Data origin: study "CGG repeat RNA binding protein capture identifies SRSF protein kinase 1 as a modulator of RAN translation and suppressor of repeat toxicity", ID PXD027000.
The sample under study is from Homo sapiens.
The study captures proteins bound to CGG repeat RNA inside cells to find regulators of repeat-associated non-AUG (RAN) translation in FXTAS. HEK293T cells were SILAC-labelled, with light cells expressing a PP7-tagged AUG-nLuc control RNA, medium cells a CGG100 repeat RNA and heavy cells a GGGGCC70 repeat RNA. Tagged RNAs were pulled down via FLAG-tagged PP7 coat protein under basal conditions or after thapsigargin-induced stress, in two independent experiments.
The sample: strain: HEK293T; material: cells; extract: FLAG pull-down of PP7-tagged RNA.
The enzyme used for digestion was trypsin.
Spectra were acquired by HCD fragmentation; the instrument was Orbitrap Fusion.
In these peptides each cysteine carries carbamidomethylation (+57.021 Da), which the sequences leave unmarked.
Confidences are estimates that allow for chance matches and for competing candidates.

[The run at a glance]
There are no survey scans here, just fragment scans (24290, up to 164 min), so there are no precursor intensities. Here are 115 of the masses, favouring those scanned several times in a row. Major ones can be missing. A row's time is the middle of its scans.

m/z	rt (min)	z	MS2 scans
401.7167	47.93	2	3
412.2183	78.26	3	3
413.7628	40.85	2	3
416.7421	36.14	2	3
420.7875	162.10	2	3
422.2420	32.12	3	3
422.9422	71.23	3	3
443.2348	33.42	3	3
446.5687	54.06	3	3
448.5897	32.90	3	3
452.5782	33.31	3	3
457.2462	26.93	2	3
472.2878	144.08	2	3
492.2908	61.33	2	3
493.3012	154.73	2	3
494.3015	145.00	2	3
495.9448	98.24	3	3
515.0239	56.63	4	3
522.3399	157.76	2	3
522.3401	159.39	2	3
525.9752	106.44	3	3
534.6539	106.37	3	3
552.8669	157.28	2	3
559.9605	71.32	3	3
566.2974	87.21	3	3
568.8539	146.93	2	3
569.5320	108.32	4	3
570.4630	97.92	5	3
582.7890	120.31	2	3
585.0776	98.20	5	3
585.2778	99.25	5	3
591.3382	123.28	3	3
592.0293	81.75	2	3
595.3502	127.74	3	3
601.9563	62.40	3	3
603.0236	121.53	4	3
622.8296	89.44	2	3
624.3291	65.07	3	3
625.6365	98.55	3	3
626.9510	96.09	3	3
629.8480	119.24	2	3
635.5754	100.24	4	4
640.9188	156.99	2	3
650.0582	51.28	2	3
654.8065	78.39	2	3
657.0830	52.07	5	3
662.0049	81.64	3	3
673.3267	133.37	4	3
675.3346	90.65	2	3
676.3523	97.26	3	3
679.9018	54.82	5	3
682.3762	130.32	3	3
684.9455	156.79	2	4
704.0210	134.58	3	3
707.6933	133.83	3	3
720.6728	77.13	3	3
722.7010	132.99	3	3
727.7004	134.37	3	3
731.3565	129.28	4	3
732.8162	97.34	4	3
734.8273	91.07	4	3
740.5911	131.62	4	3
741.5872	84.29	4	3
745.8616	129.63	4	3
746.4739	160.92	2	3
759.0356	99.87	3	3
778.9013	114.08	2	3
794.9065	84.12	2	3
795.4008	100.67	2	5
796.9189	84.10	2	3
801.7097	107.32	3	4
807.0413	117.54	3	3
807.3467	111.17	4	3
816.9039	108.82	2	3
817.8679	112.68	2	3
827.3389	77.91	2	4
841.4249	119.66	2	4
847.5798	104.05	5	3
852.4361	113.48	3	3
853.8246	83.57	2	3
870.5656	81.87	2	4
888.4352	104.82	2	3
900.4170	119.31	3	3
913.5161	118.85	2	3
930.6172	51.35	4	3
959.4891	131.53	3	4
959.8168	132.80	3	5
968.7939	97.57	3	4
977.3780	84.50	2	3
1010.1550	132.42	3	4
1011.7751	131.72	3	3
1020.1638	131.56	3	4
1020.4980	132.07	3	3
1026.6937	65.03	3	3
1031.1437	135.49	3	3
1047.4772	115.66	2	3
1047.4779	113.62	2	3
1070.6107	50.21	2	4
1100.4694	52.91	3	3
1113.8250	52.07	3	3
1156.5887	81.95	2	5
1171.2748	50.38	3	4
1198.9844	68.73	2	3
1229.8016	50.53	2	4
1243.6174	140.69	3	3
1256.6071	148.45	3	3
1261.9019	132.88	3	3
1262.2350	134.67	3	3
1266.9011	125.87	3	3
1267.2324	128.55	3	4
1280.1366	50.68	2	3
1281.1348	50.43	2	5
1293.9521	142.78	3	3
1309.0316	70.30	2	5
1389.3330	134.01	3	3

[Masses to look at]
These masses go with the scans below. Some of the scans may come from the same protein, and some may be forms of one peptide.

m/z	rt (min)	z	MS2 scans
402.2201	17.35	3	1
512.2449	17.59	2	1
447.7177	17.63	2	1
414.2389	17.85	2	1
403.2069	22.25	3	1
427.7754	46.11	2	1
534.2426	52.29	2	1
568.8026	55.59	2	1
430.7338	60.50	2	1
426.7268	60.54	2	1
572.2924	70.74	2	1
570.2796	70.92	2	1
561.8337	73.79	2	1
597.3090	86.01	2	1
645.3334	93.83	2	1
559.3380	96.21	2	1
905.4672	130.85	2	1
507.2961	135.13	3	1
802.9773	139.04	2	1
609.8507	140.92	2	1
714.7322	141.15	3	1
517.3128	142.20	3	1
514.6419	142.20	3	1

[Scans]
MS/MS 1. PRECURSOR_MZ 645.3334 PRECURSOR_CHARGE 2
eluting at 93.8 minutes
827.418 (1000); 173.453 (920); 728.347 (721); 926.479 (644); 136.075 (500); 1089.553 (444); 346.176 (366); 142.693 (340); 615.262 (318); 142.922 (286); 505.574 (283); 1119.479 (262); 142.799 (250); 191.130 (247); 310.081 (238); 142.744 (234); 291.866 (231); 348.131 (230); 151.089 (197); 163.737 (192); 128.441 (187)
Putative peptide: VTYVVLDEADR[Label:13C(6)15N(4)] (99%)
Peak labels:
827.418 (1000) <y7>; 173.453 (920) <none>; 728.347 (721) <y6>; 926.479 (644) <y8>; 136.075 (500) <Y immonium>; 1089.553 (444) <y9>; 346.176 (366) <b3-H2O>; 142.693 (340) <none>; 615.262 (318) <y5>; 142.922 (286) <none>; 505.574 (283) <none>; 1119.479 (262) <none>; 142.799 (250) <none>; 191.130 (247) <none>; 310.081 (238) <none>; 142.744 (234) <none>; 291.866 (231) <none>; 348.131 (230) <none>; 151.089 (197) <none>; 163.737 (192) <none>; 128.441 (187) <none>

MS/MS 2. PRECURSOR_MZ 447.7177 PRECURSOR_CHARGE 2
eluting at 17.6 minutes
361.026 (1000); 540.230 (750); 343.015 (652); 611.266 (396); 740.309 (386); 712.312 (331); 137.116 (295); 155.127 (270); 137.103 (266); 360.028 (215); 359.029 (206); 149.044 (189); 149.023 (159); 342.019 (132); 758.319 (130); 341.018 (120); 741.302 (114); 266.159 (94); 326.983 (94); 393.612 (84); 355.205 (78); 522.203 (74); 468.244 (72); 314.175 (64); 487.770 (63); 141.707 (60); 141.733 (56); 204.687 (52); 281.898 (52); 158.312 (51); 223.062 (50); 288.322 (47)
Putative peptide: R[Label:13C(6)15N(4)]EEDAEK[Label:13C(6)15N(2)] (95%)
Peak labels:
361.026 (1000) <none>; 540.230 (750) <b4>; 343.015 (652) <none>; 611.266 (396) <b5>; 740.309 (386) <b6>; 712.312 (331) <a6>; 137.116 (295) <y1-H2O>; 155.127 (270) <y1>; 137.103 (266) <none>; 360.028 (215) <none>; 359.029 (206) <none>; 149.044 (189) <none>; 149.023 (159) <none>; 342.019 (132) <none>; 758.319 (130) <none>; 341.018 (120) <none>; 741.302 (114) <none>; 266.159 (94) <y2-H2O>; 326.983 (94) <none>; 393.612 (84) <none>; 355.205 (78) <y3>; 522.203 (74) <none>; 468.244 (72) <none>; 314.175 (64) <none>; 487.770 (63) <none>; 141.707 (60) <none>; 141.733 (56) <none>; 204.687 (52) <none>; 281.898 (52) <none>; 158.312 (51) <none>; 223.062 (50) <none>; 288.322 (47) <none>

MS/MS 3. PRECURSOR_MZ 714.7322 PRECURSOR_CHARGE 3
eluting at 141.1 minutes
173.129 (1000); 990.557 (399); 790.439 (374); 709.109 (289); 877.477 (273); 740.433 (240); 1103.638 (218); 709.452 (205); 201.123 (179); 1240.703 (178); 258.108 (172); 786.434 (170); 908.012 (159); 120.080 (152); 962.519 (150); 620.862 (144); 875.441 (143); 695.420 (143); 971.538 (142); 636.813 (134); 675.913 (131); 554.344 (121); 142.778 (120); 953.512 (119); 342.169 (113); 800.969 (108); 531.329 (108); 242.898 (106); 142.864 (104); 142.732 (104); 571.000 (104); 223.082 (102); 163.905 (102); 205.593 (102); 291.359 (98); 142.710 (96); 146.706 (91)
Putative peptide: SLQELFLAHILSPWGAEVK[Label:2H(4)] (90%)
Peak labels:
173.129 (1000) <a2>; 990.557 (399) <y9>; 790.439 (374) <y7>; 709.109 (289) <none>; 877.477 (273) <y8>; 740.433 (240) <none>; 1103.638 (218) <y10>; 709.452 (205) <none>; 201.123 (179) <b2>; 1240.703 (178) <y11>; 258.108 (172) <internal QE>; 786.434 (170) <y14 2+>; 908.012 (159) <none>; 120.080 (152) <F immonium>; 962.519 (150) <y17-H2O 2+>; 620.862 (144) <y11 2+>; 875.441 (143) <none>; 695.420 (143) <none>; 971.538 (142) <y17 2+>; 636.813 (134) <none>; 675.913 (131) <none>; 554.344 (121) <none>; 142.778 (120) <none>; 953.512 (119) <none>; 342.169 (113) <none>; 800.969 (108) <none>; 531.329 (108) <none>; 242.898 (106) <none>; 142.864 (104) <none>; 142.732 (104) <none>; 571.000 (104) <none>; 223.082 (102) <none>; 163.905 (102) <none>; 205.593 (102) <none>; 291.359 (98) <none>; 142.710 (96) <none>; 146.706 (91) <none>

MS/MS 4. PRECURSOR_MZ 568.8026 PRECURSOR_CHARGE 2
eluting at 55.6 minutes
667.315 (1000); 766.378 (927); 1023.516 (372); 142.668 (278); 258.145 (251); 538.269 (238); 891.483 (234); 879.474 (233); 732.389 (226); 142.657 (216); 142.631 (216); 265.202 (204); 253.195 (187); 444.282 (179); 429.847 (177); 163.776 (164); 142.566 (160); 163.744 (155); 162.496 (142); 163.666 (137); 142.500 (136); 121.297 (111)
Putative peptide: LGSLVENNER[Label:13C(6)] (99%)
Peak labels:
667.315 (1000) <y5>; 766.378 (927) <y6>; 1023.516 (372) <y9>; 142.668 (278) <none>; 258.145 (251) <b3>; 538.269 (238) <y4>; 891.483 (234) <none>; 879.474 (233) <y7>; 732.389 (226) <none>; 142.657 (216) <none>; 142.631 (216) <none>; 265.202 (204) <none>; 253.195 (187) <none>; 444.282 (179) <none>; 429.847 (177) <none>; 163.776 (164) <none>; 142.566 (160) <none>; 163.744 (155) <none>; 162.496 (142) <none>; 163.666 (137) <none>; 142.500 (136) <none>; 121.297 (111) <none>

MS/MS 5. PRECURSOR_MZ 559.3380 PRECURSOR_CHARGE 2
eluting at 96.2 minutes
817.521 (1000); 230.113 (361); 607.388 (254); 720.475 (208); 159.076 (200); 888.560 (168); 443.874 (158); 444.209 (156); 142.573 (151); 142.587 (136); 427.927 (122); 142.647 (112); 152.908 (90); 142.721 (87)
Putative peptide: TGAAPIIDVVR[Label:13C(6)] (99%)
Peak labels:
817.521 (1000) <y7>; 230.113 (361) <b3>; 607.388 (254) <y5>; 720.475 (208) <y6>; 159.076 (200) <b2>; 888.560 (168) <y8>; 443.874 (158) <none>; 444.209 (156) <none>; 142.573 (151) <none>; 142.587 (136) <none>; 427.927 (122) <none>; 142.647 (112) <none>; 152.908 (90) <none>; 142.721 (87) <none>

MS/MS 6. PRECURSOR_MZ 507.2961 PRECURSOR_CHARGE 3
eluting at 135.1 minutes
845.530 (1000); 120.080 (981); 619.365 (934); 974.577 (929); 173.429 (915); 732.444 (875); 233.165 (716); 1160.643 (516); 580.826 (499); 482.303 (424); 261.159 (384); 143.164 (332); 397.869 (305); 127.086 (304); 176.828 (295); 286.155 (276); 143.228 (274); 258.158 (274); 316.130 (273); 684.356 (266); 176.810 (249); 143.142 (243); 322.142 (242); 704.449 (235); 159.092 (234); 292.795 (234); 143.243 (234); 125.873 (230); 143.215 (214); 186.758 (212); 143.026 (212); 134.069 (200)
Putative peptide: LFVWEILHSTIR[Label:13C(6)] (99%)
Peak labels:
845.530 (1000) <y7>; 120.080 (981) <F immonium>; 619.365 (934) <y5>; 974.577 (929) <y8>; 173.429 (915) <none>; 732.444 (875) <y6>; 233.165 (716) <a2>; 1160.643 (516) <y9>; 580.826 (499) <y9 2+>; 482.303 (424) <y4>; 261.159 (384) <b2>; 143.164 (332) <none>; 397.869 (305) <none>; 127.086 (304) <none>; 176.828 (295) <none>; 286.155 (276) <internal VW>; 143.228 (274) <none>; 258.158 (274) <internal VW-CO>; 316.130 (273) <internal WE>; 684.356 (266) <none>; 176.810 (249) <none>; 143.142 (243) <none>; 322.142 (242) <none>; 704.449 (235) <none>; 159.092 (234) <W immonium>; 292.795 (234) <none>; 143.243 (234) <none>; 125.873 (230) <none>; 143.215 (214) <none>; 186.758 (212) <none>; 143.026 (212) <none>; 134.069 (200) <none>

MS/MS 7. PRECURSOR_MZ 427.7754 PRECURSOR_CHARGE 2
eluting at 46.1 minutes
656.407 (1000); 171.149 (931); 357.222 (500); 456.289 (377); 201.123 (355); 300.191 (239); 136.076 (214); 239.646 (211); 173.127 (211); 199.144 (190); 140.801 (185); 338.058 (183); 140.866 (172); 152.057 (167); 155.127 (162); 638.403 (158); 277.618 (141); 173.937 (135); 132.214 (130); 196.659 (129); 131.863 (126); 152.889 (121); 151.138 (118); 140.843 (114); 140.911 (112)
Putative peptide: VVTVVTTK[Label:13C(6)15N(2)] (99%)
Peak labels:
656.407 (1000) <y6>; 171.149 (931) <a2>; 357.222 (500) <y3>; 456.289 (377) <y4>; 201.123 (355) <internal VT>; 300.191 (239) <b3>; 136.076 (214) <none>; 239.646 (211) <none>; 173.127 (211) <internal VT-CO>; 199.144 (190) <b2>; 140.801 (185) <none>; 338.058 (183) <none>; 140.866 (172) <none>; 152.057 (167) <none>; 155.127 (162) <y1>; 638.403 (158) <none>; 277.618 (141) <none>; 173.937 (135) <none>; 132.214 (130) <none>; 196.659 (129) <none>; 131.863 (126) <none>; 152.889 (121) <none>; 151.138 (118) <none>; 140.843 (114) <none>; 140.911 (112) <none>

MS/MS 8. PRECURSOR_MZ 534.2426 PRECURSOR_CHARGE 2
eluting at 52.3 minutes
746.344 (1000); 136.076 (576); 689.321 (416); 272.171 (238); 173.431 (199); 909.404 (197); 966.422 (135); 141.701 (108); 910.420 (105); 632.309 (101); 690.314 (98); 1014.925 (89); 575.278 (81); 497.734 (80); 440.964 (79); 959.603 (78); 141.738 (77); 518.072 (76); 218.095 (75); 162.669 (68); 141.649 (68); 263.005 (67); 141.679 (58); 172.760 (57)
Putative peptide: TGYGGGFNER[Label:13C(6)15N(4)] (99%)
Peak labels:
746.344 (1000) <y7>; 136.076 (576) <Y immonium>; 689.321 (416) <y6>; 272.171 (238) <none>; 173.431 (199) <none>; 909.404 (197) <y8>; 966.422 (135) <y9>; 141.701 (108) <none>; 910.420 (105) <none>; 632.309 (101) <none>; 690.314 (98) <none>; 1014.925 (89) <none>; 575.278 (81) <y4>; 497.734 (80) <none>; 440.964 (79) <none>; 959.603 (78) <none>; 141.738 (77) <none>; 518.072 (76) <none>; 218.095 (75) <none>; 162.669 (68) <none>; 141.649 (68) <none>; 263.005 (67) <none>; 141.679 (58) <none>; 172.760 (57) <none>

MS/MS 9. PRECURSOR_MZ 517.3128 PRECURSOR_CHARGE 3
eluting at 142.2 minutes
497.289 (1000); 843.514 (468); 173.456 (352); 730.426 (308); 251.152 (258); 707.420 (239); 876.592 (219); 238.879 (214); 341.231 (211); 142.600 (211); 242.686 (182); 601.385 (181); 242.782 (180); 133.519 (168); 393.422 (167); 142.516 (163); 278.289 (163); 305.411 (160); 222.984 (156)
Putative peptide: HLVFPLLEFLSVK[Label:13C(6)15N(2)] (99%)
Peak labels:
497.289 (1000) <b4>; 843.514 (468) <y7>; 173.456 (352) <none>; 730.426 (308) <y6>; 251.152 (258) <b2>; 707.420 (239) <b6>; 876.592 (219) <none>; 238.879 (214) <none>; 341.231 (211) <y3>; 142.600 (211) <none>; 242.686 (182) <none>; 601.385 (181) <y5>; 242.782 (180) <none>; 133.519 (168) <none>; 393.422 (167) <none>; 142.516 (163) <none>; 278.289 (163) <none>; 305.411 (160) <none>; 222.984 (156) <none>

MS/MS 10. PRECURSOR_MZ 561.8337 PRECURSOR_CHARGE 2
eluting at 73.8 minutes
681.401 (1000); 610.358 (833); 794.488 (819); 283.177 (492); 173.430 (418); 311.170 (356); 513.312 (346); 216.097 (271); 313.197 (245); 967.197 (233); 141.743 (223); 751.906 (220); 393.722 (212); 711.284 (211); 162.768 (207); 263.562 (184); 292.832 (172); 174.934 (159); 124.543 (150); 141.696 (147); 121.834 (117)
Putative peptide: GGTILAPTVSAK[Label:13C(6)15N(2)] (99%)
Peak labels:
681.401 (1000) <y7>; 610.358 (833) <b7>; 794.488 (819) <y8>; 283.177 (492) <none>; 173.430 (418) <none>; 311.170 (356) <b4-H2O>; 513.312 (346) <b6>; 216.097 (271) <b3>; 313.197 (245) <y3>; 967.197 (233) <none>; 141.743 (223) <none>; 751.906 (220) <none>; 393.722 (212) <none>; 711.284 (211) <none>; 162.768 (207) <none>; 263.562 (184) <none>; 292.832 (172) <none>; 174.934 (159) <none>; 124.543 (150) <none>; 141.696 (147) <none>; 121.834 (117) <none>

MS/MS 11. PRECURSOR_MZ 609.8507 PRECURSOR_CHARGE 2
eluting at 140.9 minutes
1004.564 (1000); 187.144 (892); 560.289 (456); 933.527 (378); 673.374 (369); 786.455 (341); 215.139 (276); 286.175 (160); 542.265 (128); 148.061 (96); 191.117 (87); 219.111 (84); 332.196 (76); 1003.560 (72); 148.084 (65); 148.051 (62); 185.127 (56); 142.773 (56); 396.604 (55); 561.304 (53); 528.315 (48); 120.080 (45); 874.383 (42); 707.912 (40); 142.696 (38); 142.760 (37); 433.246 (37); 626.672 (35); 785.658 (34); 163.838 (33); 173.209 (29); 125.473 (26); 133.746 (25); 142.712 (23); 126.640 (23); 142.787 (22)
Putative peptide: TIAFLLPMFR[Label:13C(6)15N(4)] (99%)
Peak labels:
1004.564 (1000) <y8>; 187.144 (892) <a2>; 560.289 (456) <y4>; 933.527 (378) <y7>; 673.374 (369) <y5>; 786.455 (341) <y6>; 215.139 (276) <b2>; 286.175 (160) <b3>; 542.265 (128) <none>; 148.061 (96) <none>; 191.117 (87) <internal AF-CO>; 219.111 (84) <internal AF>; 332.196 (76) <y2>; 1003.560 (72) <none>; 148.084 (65) <none>; 148.051 (62) <none>; 185.127 (56) <y1>; 142.773 (56) <none>; 396.604 (55) <none>; 561.304 (53) <none>; 528.315 (48) <b5-H2O>; 120.080 (45) <F immonium>; 874.383 (42) <none>; 707.912 (40) <none>; 142.696 (38) <none>; 142.760 (37) <none>; 433.246 (37) <b4>; 626.672 (35) <none>; 785.658 (34) <none>; 163.838 (33) <none>; 173.209 (29) <none>; 125.473 (26) <none>; 133.746 (25) <none>; 142.712 (23) <none>; 126.640 (23) <none>; 142.787 (22) <none>

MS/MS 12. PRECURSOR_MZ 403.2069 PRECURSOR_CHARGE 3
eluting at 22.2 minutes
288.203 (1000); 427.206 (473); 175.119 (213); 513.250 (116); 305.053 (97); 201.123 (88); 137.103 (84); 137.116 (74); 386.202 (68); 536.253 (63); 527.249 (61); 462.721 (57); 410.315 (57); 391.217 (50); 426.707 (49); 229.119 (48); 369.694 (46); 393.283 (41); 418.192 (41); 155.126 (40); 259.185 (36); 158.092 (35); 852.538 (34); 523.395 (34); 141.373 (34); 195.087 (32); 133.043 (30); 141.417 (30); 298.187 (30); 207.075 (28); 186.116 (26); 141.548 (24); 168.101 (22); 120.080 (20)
Putative peptide: FR[Label:13C(6)15N(4)]R[Label:13C(6)15N(4)]EEDAEK[Label:13C(6)15N(2)] (98%)
Peak labels:
288.203 (1000) <none>; 427.206 (473) <b6 2+>; 175.119 (213) <none>; 513.250 (116) <none>; 305.053 (97) <none>; 201.123 (88) <none>; 137.103 (84) <none>; 137.116 (74) <y1-H2O>; 386.202 (68) <none>; 536.253 (63) <none>; 527.249 (61) <b8 2+>; 462.721 (57) <b7 2+>; 410.315 (57) <none>; 391.217 (50) <none>; 426.707 (49) <none>; 229.119 (48) <none>; 369.694 (46) <b5 2+>; 393.283 (41) <none>; 418.192 (41) <none>; 155.126 (40) <y1>; 259.185 (36) <none>; 158.092 (35) <none>; 852.538 (34) <none>; 523.395 (34) <none>; 141.373 (34) <none>; 195.087 (32) <none>; 133.043 (30) <none>; 141.417 (30) <none>; 298.187 (30) <none>; 207.075 (28) <none>; 186.116 (26) <none>; 141.548 (24) <none>; 168.101 (22) <none>; 120.080 (20) <F immonium>

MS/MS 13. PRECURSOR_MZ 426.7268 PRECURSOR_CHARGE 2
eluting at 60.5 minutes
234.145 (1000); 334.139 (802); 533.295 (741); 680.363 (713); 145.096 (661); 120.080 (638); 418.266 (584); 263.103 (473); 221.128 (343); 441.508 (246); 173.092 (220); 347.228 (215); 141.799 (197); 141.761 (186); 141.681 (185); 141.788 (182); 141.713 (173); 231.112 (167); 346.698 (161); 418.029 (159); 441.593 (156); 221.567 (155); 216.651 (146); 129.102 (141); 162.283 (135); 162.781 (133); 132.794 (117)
Putative peptide: ATFDAISK (99%)
Peak labels:
234.145 (1000) <y2>; 334.139 (802) <internal FDA>; 533.295 (741) <y5>; 680.363 (713) <y6>; 145.096 (661) <a2>; 120.080 (638) <F immonium>; 418.266 (584) <y4>; 263.103 (473) <internal FD>; 221.128 (343) <none>; 441.508 (246) <none>; 173.092 (220) <b2>; 347.228 (215) <y3>; 141.799 (197) <none>; 141.761 (186) <none>; 141.681 (185) <none>; 141.788 (182) <none>; 141.713 (173) <none>; 231.112 (167) <none>; 346.698 (161) <none>; 418.029 (159) <none>; 441.593 (156) <none>; 221.567 (155) <none>; 216.651 (146) <none>; 129.102 (141) <y1-H2O>; 162.283 (135) <none>; 162.781 (133) <none>; 132.794 (117) <none>

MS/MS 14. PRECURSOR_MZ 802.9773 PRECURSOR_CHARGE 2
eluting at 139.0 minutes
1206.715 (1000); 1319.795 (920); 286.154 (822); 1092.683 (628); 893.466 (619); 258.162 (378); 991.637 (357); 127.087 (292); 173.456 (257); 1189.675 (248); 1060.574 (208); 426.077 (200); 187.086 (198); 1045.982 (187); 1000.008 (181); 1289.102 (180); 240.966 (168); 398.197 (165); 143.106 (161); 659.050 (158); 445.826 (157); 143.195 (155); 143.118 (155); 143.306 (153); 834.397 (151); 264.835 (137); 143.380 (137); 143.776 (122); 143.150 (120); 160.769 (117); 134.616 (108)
Putative peptide: VWINTSDIILVGLR[Label:13C(6)] (85%)
Peak labels:
1206.715 (1000) <y11>; 1319.795 (920) <y12>; 286.154 (822) <b2>; 1092.683 (628) <y10>; 893.466 (619) <none>; 258.162 (378) <a2>; 991.637 (357) <y9>; 127.087 (292) <none>; 173.456 (257) <none>; 1189.675 (248) <y11-NH3>; 1060.574 (208) <none>; 426.077 (200) <none>; 187.086 (198) <none>; 1045.982 (187) <none>; 1000.008 (181) <none>; 1289.102 (180) <none>; 240.966 (168) <none>; 398.197 (165) <none>; 143.106 (161) <none>; 659.050 (158) <none>; 445.826 (157) <none>; 143.195 (155) <none>; 143.118 (155) <none>; 143.306 (153) <none>; 834.397 (151) <none>; 264.835 (137) <none>; 143.380 (137) <none>; 143.776 (122) <none>; 143.150 (120) <none>; 160.769 (117) <none>; 134.616 (108) <none>

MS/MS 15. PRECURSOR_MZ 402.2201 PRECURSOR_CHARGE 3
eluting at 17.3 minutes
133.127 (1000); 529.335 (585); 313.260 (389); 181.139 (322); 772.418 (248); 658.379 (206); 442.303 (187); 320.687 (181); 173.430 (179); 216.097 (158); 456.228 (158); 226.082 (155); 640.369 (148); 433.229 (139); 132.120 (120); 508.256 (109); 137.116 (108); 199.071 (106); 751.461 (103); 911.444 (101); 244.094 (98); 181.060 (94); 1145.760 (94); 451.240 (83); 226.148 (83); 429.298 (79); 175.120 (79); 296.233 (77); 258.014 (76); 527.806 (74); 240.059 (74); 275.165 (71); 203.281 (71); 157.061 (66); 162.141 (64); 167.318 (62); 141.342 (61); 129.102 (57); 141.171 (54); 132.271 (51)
Putative peptide: GK[Label:2H(4)]NENESEK[Label:2H(4)]R[Label:13C(6)] (99%)
Peak labels:
133.127 (1000) <none>; 529.335 (585) <y4>; 313.260 (389) <y2>; 181.139 (322) <y1>; 772.418 (248) <y6>; 658.379 (206) <y5>; 442.303 (187) <y3>; 320.687 (181) <y5-H2O 2+>; 173.430 (179) <none>; 216.097 (158) <internal NE-CO>; 456.228 (158) <none>; 226.082 (155) <internal NE-H2O>; 640.369 (148) <y5-H2O>; 433.229 (139) <b4>; 132.120 (120) <none>; 508.256 (109) <y8 2+>; 137.116 (108) <none>; 199.071 (106) <none>; 751.461 (103) <none>; 911.444 (101) <none>; 244.094 (98) <internal NE>; 181.060 (94) <none>; 1145.760 (94) <none>; 451.240 (83) <y7 2+>; 226.148 (83) <none>; 429.298 (79) <none>; 175.120 (79) <none>; 296.233 (77) <y2-NH3>; 258.014 (76) <none>; 527.806 (74) <none>; 240.059 (74) <none>; 275.165 (71) <none>; 203.281 (71) <none>; 157.061 (66) <none>; 162.141 (64) <none>; 167.318 (62) <none>; 141.342 (61) <none>; 129.102 (57) <none>; 141.171 (54) <none>; 132.271 (51) <none>

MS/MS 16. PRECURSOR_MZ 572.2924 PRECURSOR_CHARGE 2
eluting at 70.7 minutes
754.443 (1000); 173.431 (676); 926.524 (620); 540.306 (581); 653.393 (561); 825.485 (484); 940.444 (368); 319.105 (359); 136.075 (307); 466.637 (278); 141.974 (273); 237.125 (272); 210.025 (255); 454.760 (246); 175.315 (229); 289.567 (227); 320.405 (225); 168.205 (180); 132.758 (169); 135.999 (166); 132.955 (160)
Putative peptide: GCTATLGNFAK[Label:2H(4)] (99%)
Peak labels:
754.443 (1000) <y7>; 173.431 (676) <none>; 926.524 (620) <y9>; 540.306 (581) <y5>; 653.393 (561) <y6>; 825.485 (484) <y8>; 940.444 (368) <none>; 319.105 (359) <b3>; 136.075 (307) <none>; 466.637 (278) <none>; 141.974 (273) <none>; 237.125 (272) <none>; 210.025 (255) <none>; 454.760 (246) <y9-H2O 2+>; 175.315 (229) <none>; 289.567 (227) <none>; 320.405 (225) <none>; 168.205 (180) <none>; 132.758 (169) <none>; 135.999 (166) <none>; 132.955 (160) <none>

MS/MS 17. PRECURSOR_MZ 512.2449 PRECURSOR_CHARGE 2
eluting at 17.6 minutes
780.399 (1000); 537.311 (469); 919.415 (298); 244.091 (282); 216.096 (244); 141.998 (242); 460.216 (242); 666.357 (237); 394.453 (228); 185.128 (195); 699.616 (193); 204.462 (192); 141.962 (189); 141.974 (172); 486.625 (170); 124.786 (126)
Putative peptide: NENESEK[Label:13C(6)15N(2)]R[Label:13C(6)15N(4)] (99%)
Peak labels:
780.399 (1000) <y6>; 537.311 (469) <y4>; 919.415 (298) <none>; 244.091 (282) <b2>; 216.096 (244) <a2>; 141.998 (242) <none>; 460.216 (242) <none>; 666.357 (237) <y5>; 394.453 (228) <none>; 185.128 (195) <y1>; 699.616 (193) <none>; 204.462 (192) <none>; 141.962 (189) <none>; 141.974 (172) <none>; 486.625 (170) <none>; 124.786 (126) <none>

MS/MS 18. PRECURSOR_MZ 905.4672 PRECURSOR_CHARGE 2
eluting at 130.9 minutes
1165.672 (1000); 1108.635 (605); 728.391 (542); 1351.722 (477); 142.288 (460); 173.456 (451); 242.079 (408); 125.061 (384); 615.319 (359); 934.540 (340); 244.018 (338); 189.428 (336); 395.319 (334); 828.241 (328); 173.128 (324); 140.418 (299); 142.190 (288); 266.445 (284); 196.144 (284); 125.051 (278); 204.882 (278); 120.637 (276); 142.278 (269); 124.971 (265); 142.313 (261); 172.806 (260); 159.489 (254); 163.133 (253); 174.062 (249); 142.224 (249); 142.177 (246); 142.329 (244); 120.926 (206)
Putative peptide: SLEEGEGPIAVIMTPTR[Label:13C(6)15N(4)] (85%)
Peak labels:
1165.672 (1000) <y11>; 1108.635 (605) <y10>; 728.391 (542) <y6>; 1351.722 (477) <y13>; 142.288 (460) <none>; 173.456 (451) <none>; 242.079 (408) <none>; 125.061 (384) <none>; 615.319 (359) <y5>; 934.540 (340) <none>; 244.018 (338) <none>; 189.428 (336) <none>; 395.319 (334) <none>; 828.241 (328) <none>; 173.128 (324) <a2>; 140.418 (299) <none>; 142.190 (288) <none>; 266.445 (284) <none>; 196.144 (284) <none>; 125.051 (278) <none>; 204.882 (278) <none>; 120.637 (276) <none>; 142.278 (269) <none>; 124.971 (265) <none>; 142.313 (261) <none>; 172.806 (260) <none>; 159.489 (254) <none>; 163.133 (253) <none>; 174.062 (249) <none>; 142.224 (249) <none>; 142.177 (246) <none>; 142.329 (244) <none>; 120.926 (206) <none>

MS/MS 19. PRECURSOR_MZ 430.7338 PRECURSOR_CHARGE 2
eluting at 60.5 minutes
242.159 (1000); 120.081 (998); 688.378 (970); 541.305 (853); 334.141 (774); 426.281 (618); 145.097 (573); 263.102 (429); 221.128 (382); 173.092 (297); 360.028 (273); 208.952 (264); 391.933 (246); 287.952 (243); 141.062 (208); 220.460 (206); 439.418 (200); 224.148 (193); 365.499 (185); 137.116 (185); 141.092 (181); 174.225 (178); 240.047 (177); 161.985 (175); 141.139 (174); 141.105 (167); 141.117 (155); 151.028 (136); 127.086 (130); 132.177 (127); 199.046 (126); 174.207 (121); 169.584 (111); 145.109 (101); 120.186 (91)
Relative to scan 13, the neutral mass is about 8.01 Da heavier. Shared peaks include scan 13's b2. Moved by the same mass: scan 13's y2 to 242.159, y4 to 426.281, y5 to 541.305, y6 to 688.378.
Putative peptide: ATFDAISK[Label:13C(6)15N(2)] (99%)
Peak labels:
242.159 (1000) <y2>; 120.081 (998) <F immonium>; 688.378 (970) <y6>; 541.305 (853) <y5>; 334.141 (774) <internal FDA>; 426.281 (618) <y4>; 145.097 (573) <a2>; 263.102 (429) <internal FD>; 221.128 (382) <none>; 173.092 (297) <b2>; 360.028 (273) <none>; 208.952 (264) <none>; 391.933 (246) <none>; 287.952 (243) <none>; 141.062 (208) <none>; 220.460 (206) <none>; 439.418 (200) <none>; 224.148 (193) <y2-H2O>; 365.499 (185) <none>; 137.116 (185) <y1-H2O>; 141.092 (181) <none>; 174.225 (178) <none>; 240.047 (177) <none>; 161.985 (175) <none>; 141.139 (174) <none>; 141.105 (167) <none>; 141.117 (155) <none>; 151.028 (136) <none>; 127.086 (130) <none>; 132.177 (127) <none>; 199.046 (126) <none>; 174.207 (121) <none>; 169.584 (111) <none>; 145.109 (101) <none>; 120.186 (91) <none>

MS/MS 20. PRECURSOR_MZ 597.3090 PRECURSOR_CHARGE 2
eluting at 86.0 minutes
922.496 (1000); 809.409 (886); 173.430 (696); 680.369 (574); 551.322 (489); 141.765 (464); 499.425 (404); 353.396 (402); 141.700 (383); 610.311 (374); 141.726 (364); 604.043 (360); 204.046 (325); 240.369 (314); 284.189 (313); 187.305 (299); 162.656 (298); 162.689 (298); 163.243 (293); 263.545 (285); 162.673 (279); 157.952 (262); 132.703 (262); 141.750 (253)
Putative peptide: DGVLEEQIER[Label:13C(6)] (90%)
Peak labels:
922.496 (1000) <y7>; 809.409 (886) <y6>; 173.430 (696) <none>; 680.369 (574) <y5>; 551.322 (489) <y4>; 141.765 (464) <none>; 499.425 (404) <none>; 353.396 (402) <none>; 141.700 (383) <none>; 610.311 (374) <none>; 141.726 (364) <none>; 604.043 (360) <none>; 204.046 (325) <none>; 240.369 (314) <none>; 284.189 (313) <none>; 187.305 (299) <none>; 162.656 (298) <none>; 162.689 (298) <none>; 163.243 (293) <none>; 263.545 (285) <none>; 162.673 (279) <none>; 157.952 (262) <none>; 132.703 (262) <none>; 141.750 (253) <none>

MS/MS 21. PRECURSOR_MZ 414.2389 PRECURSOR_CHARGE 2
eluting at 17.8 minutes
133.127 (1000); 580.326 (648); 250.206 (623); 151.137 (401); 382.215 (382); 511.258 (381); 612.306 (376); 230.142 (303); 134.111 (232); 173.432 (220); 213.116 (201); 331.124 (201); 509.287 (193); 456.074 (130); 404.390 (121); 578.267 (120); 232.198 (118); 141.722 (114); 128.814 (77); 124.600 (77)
Putative peptide: DK[Label:2H(4)]ASGDVK[Label:2H(4)] (99%)
Peak labels:
133.127 (1000) <y1-H2O>; 580.326 (648) <y6>; 250.206 (623) <y2>; 151.137 (401) <y1>; 382.215 (382) <none>; 511.258 (381) <none>; 612.306 (376) <none>; 230.142 (303) <b2-H2O>; 134.111 (232) <y1-NH3>; 173.432 (220) <none>; 213.116 (201) <none>; 331.124 (201) <internal ASGD>; 509.287 (193) <y5>; 456.074 (130) <none>; 404.390 (121) <none>; 578.267 (120) <b6>; 232.198 (118) <none>; 141.722 (114) <none>; 128.814 (77) <none>; 124.600 (77) <none>

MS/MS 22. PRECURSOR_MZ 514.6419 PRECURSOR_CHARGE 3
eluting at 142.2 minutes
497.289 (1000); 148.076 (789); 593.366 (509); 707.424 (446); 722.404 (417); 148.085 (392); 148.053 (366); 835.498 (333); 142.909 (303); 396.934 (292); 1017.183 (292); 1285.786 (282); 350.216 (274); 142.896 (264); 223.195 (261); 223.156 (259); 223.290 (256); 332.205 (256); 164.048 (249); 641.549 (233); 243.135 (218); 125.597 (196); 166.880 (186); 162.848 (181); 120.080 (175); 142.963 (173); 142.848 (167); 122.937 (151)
Compared with scan 9, this peptide measures about 8.01 Da lighter. Recurring here: scan 9's b4 and b6. Moved by the same mass: scan 9's y5 to 593.366, y6 to 722.404, y7 to 835.498.
Putative peptide: HLVFPLLEFLSVK (90%)
Peak labels:
497.289 (1000) <b4>; 148.076 (789) <none>; 593.366 (509) <y5>; 707.424 (446) <b6>; 722.404 (417) <y6>; 148.085 (392) <none>; 148.053 (366) <none>; 835.498 (333) <y7>; 142.909 (303) <none>; 396.934 (292) <none>; 1017.183 (292) <none>; 1285.786 (282) <none>; 350.216 (274) <b3>; 142.896 (264) <none>; 223.195 (261) <none>; 223.156 (259) <a2>; 223.290 (256) <none>; 332.205 (256) <b3-H2O>; 164.048 (249) <none>; 641.549 (233) <none>; 243.135 (218) <internal LE>; 125.597 (196) <none>; 166.880 (186) <none>; 162.848 (181) <none>; 120.080 (175) <F immonium>; 142.963 (173) <none>; 142.848 (167) <none>; 122.937 (151) <none>

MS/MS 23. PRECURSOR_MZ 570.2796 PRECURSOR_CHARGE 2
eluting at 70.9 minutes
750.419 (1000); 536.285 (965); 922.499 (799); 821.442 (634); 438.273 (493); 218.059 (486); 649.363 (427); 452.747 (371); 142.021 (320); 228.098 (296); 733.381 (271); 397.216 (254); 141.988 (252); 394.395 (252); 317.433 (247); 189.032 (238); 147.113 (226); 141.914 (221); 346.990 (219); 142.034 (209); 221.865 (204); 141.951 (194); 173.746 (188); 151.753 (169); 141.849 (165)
Compared with scan 16, this peptide measures about 4.03 Da lighter. Moved by the same mass: scan 16's y5 to 536.285, y6 to 649.363, y7 to 750.419, y8 to 821.442, y9 to 922.499.
Putative peptide: GCTATLGNFAK (99%)
Peak labels:
750.419 (1000) <y7>; 536.285 (965) <y5>; 922.499 (799) <y9>; 821.442 (634) <y8>; 438.273 (493) <none>; 218.059 (486) <b2>; 649.363 (427) <y6>; 452.747 (371) <y9-H2O 2+>; 142.021 (320) <none>; 228.098 (296) <none>; 733.381 (271) <y7-NH3>; 397.216 (254) <none>; 141.988 (252) <none>; 394.395 (252) <none>; 317.433 (247) <none>; 189.032 (238) <none>; 147.113 (226) <y1>; 141.914 (221) <none>; 346.990 (219) <none>; 142.034 (209) <none>; 221.865 (204) <none>; 141.951 (194) <none>; 173.746 (188) <none>; 151.753 (169) <none>; 141.849 (165) <none>

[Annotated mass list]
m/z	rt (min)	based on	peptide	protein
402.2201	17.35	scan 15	GK[Label:2H(4)]NENESEK[Label:2H(4)]R[Label:13C(6)]	EIF1AX (or a close relative)
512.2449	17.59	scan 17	NENESEK[Label:13C(6)15N(2)]R[Label:13C(6)15N(4)]	EIF1AX (or a close relative)
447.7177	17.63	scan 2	R[Label:13C(6)15N(4)]EEDAEK[Label:13C(6)15N(2)]	U2AF1
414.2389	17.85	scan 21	DK[Label:2H(4)]ASGDVK[Label:2H(4)]	TCOF1
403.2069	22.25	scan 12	FR[Label:13C(6)15N(4)]R[Label:13C(6)15N(4)]EEDAEK[Label:13C(6)15N(2)]	U2AF1
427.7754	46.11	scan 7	VVTVVTTK[Label:13C(6)15N(2)]	DDX46
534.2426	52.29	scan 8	TGYGGGFNER[Label:13C(6)15N(4)]	ZRANB2
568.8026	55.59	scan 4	LGSLVENNER[Label:13C(6)]	EIF3C (or a close relative)
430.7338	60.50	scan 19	ATFDAISK[Label:13C(6)15N(2)]	RPS2
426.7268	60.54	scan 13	ATFDAISK	RPS2
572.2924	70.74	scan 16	GCTATLGNFAK[Label:2H(4)]	RPS2
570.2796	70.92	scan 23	GCTATLGNFAK	RPS2
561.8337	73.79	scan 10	GGTILAPTVSAK[Label:13C(6)15N(2)]	DDX46
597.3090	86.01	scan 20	DGVLEEQIER[Label:13C(6)]	NCBP1
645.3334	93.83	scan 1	VTYVVLDEADR[Label:13C(6)15N(4)]	DDX46
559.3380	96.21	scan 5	TGAAPIIDVVR[Label:13C(6)]	RPL27A
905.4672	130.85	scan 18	SLEEGEGPIAVIMTPTR[Label:13C(6)15N(4)]	DDX46
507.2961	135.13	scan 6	LFVWEILHSTIR[Label:13C(6)]	NCBP1
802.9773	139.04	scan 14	VWINTSDIILVGLR[Label:13C(6)]	EIF1AX (or a close relative)
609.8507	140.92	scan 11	TIAFLLPMFR[Label:13C(6)15N(4)]	DDX46
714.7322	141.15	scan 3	SLQELFLAHILSPWGAEVK[Label:2H(4)]	PARP1
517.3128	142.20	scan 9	HLVFPLLEFLSVK[Label:13C(6)15N(2)]	EIF3E
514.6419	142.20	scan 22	HLVFPLLEFLSVK	EIF3E

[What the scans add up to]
- Scans 1, 7, 10, 11 and 18: 5 peptides of Probable ATP-dependent RNA helicase DDX46 (DDX46, Q7L014). These scans cover residues 264-271, 423-432, 439-455, 523-533 and 883-894 of its 1031 residues.
- Scans 2 and 12: 2 peptides of Splicing factor U2AF 35 kDa subunit (U2AF1, Q01081). These scans cover residues 117-125 of its 240 residues.
- Scans 6 and 20: 2 peptides of Nuclear cap-binding protein subunit 1 (NCBP1, Q09161). These scans cover residues 635-646 and 685-694 of its 790 residues.
- Scans 13, 16, 19 and 23: 2 peptides of Small ribosomal subunit protein uS5 (RPS2, P15880). These scans cover residues 228-246 of its 293 residues.
- Scans 14, 15 and 17: 3 peptides of Eukaryotic translation initiation factor 1A, X-chromosomal (EIF1AX, P47813). These scans cover residues 15-24 and 69-82 of its 144 residues. Each could also come from a close relative.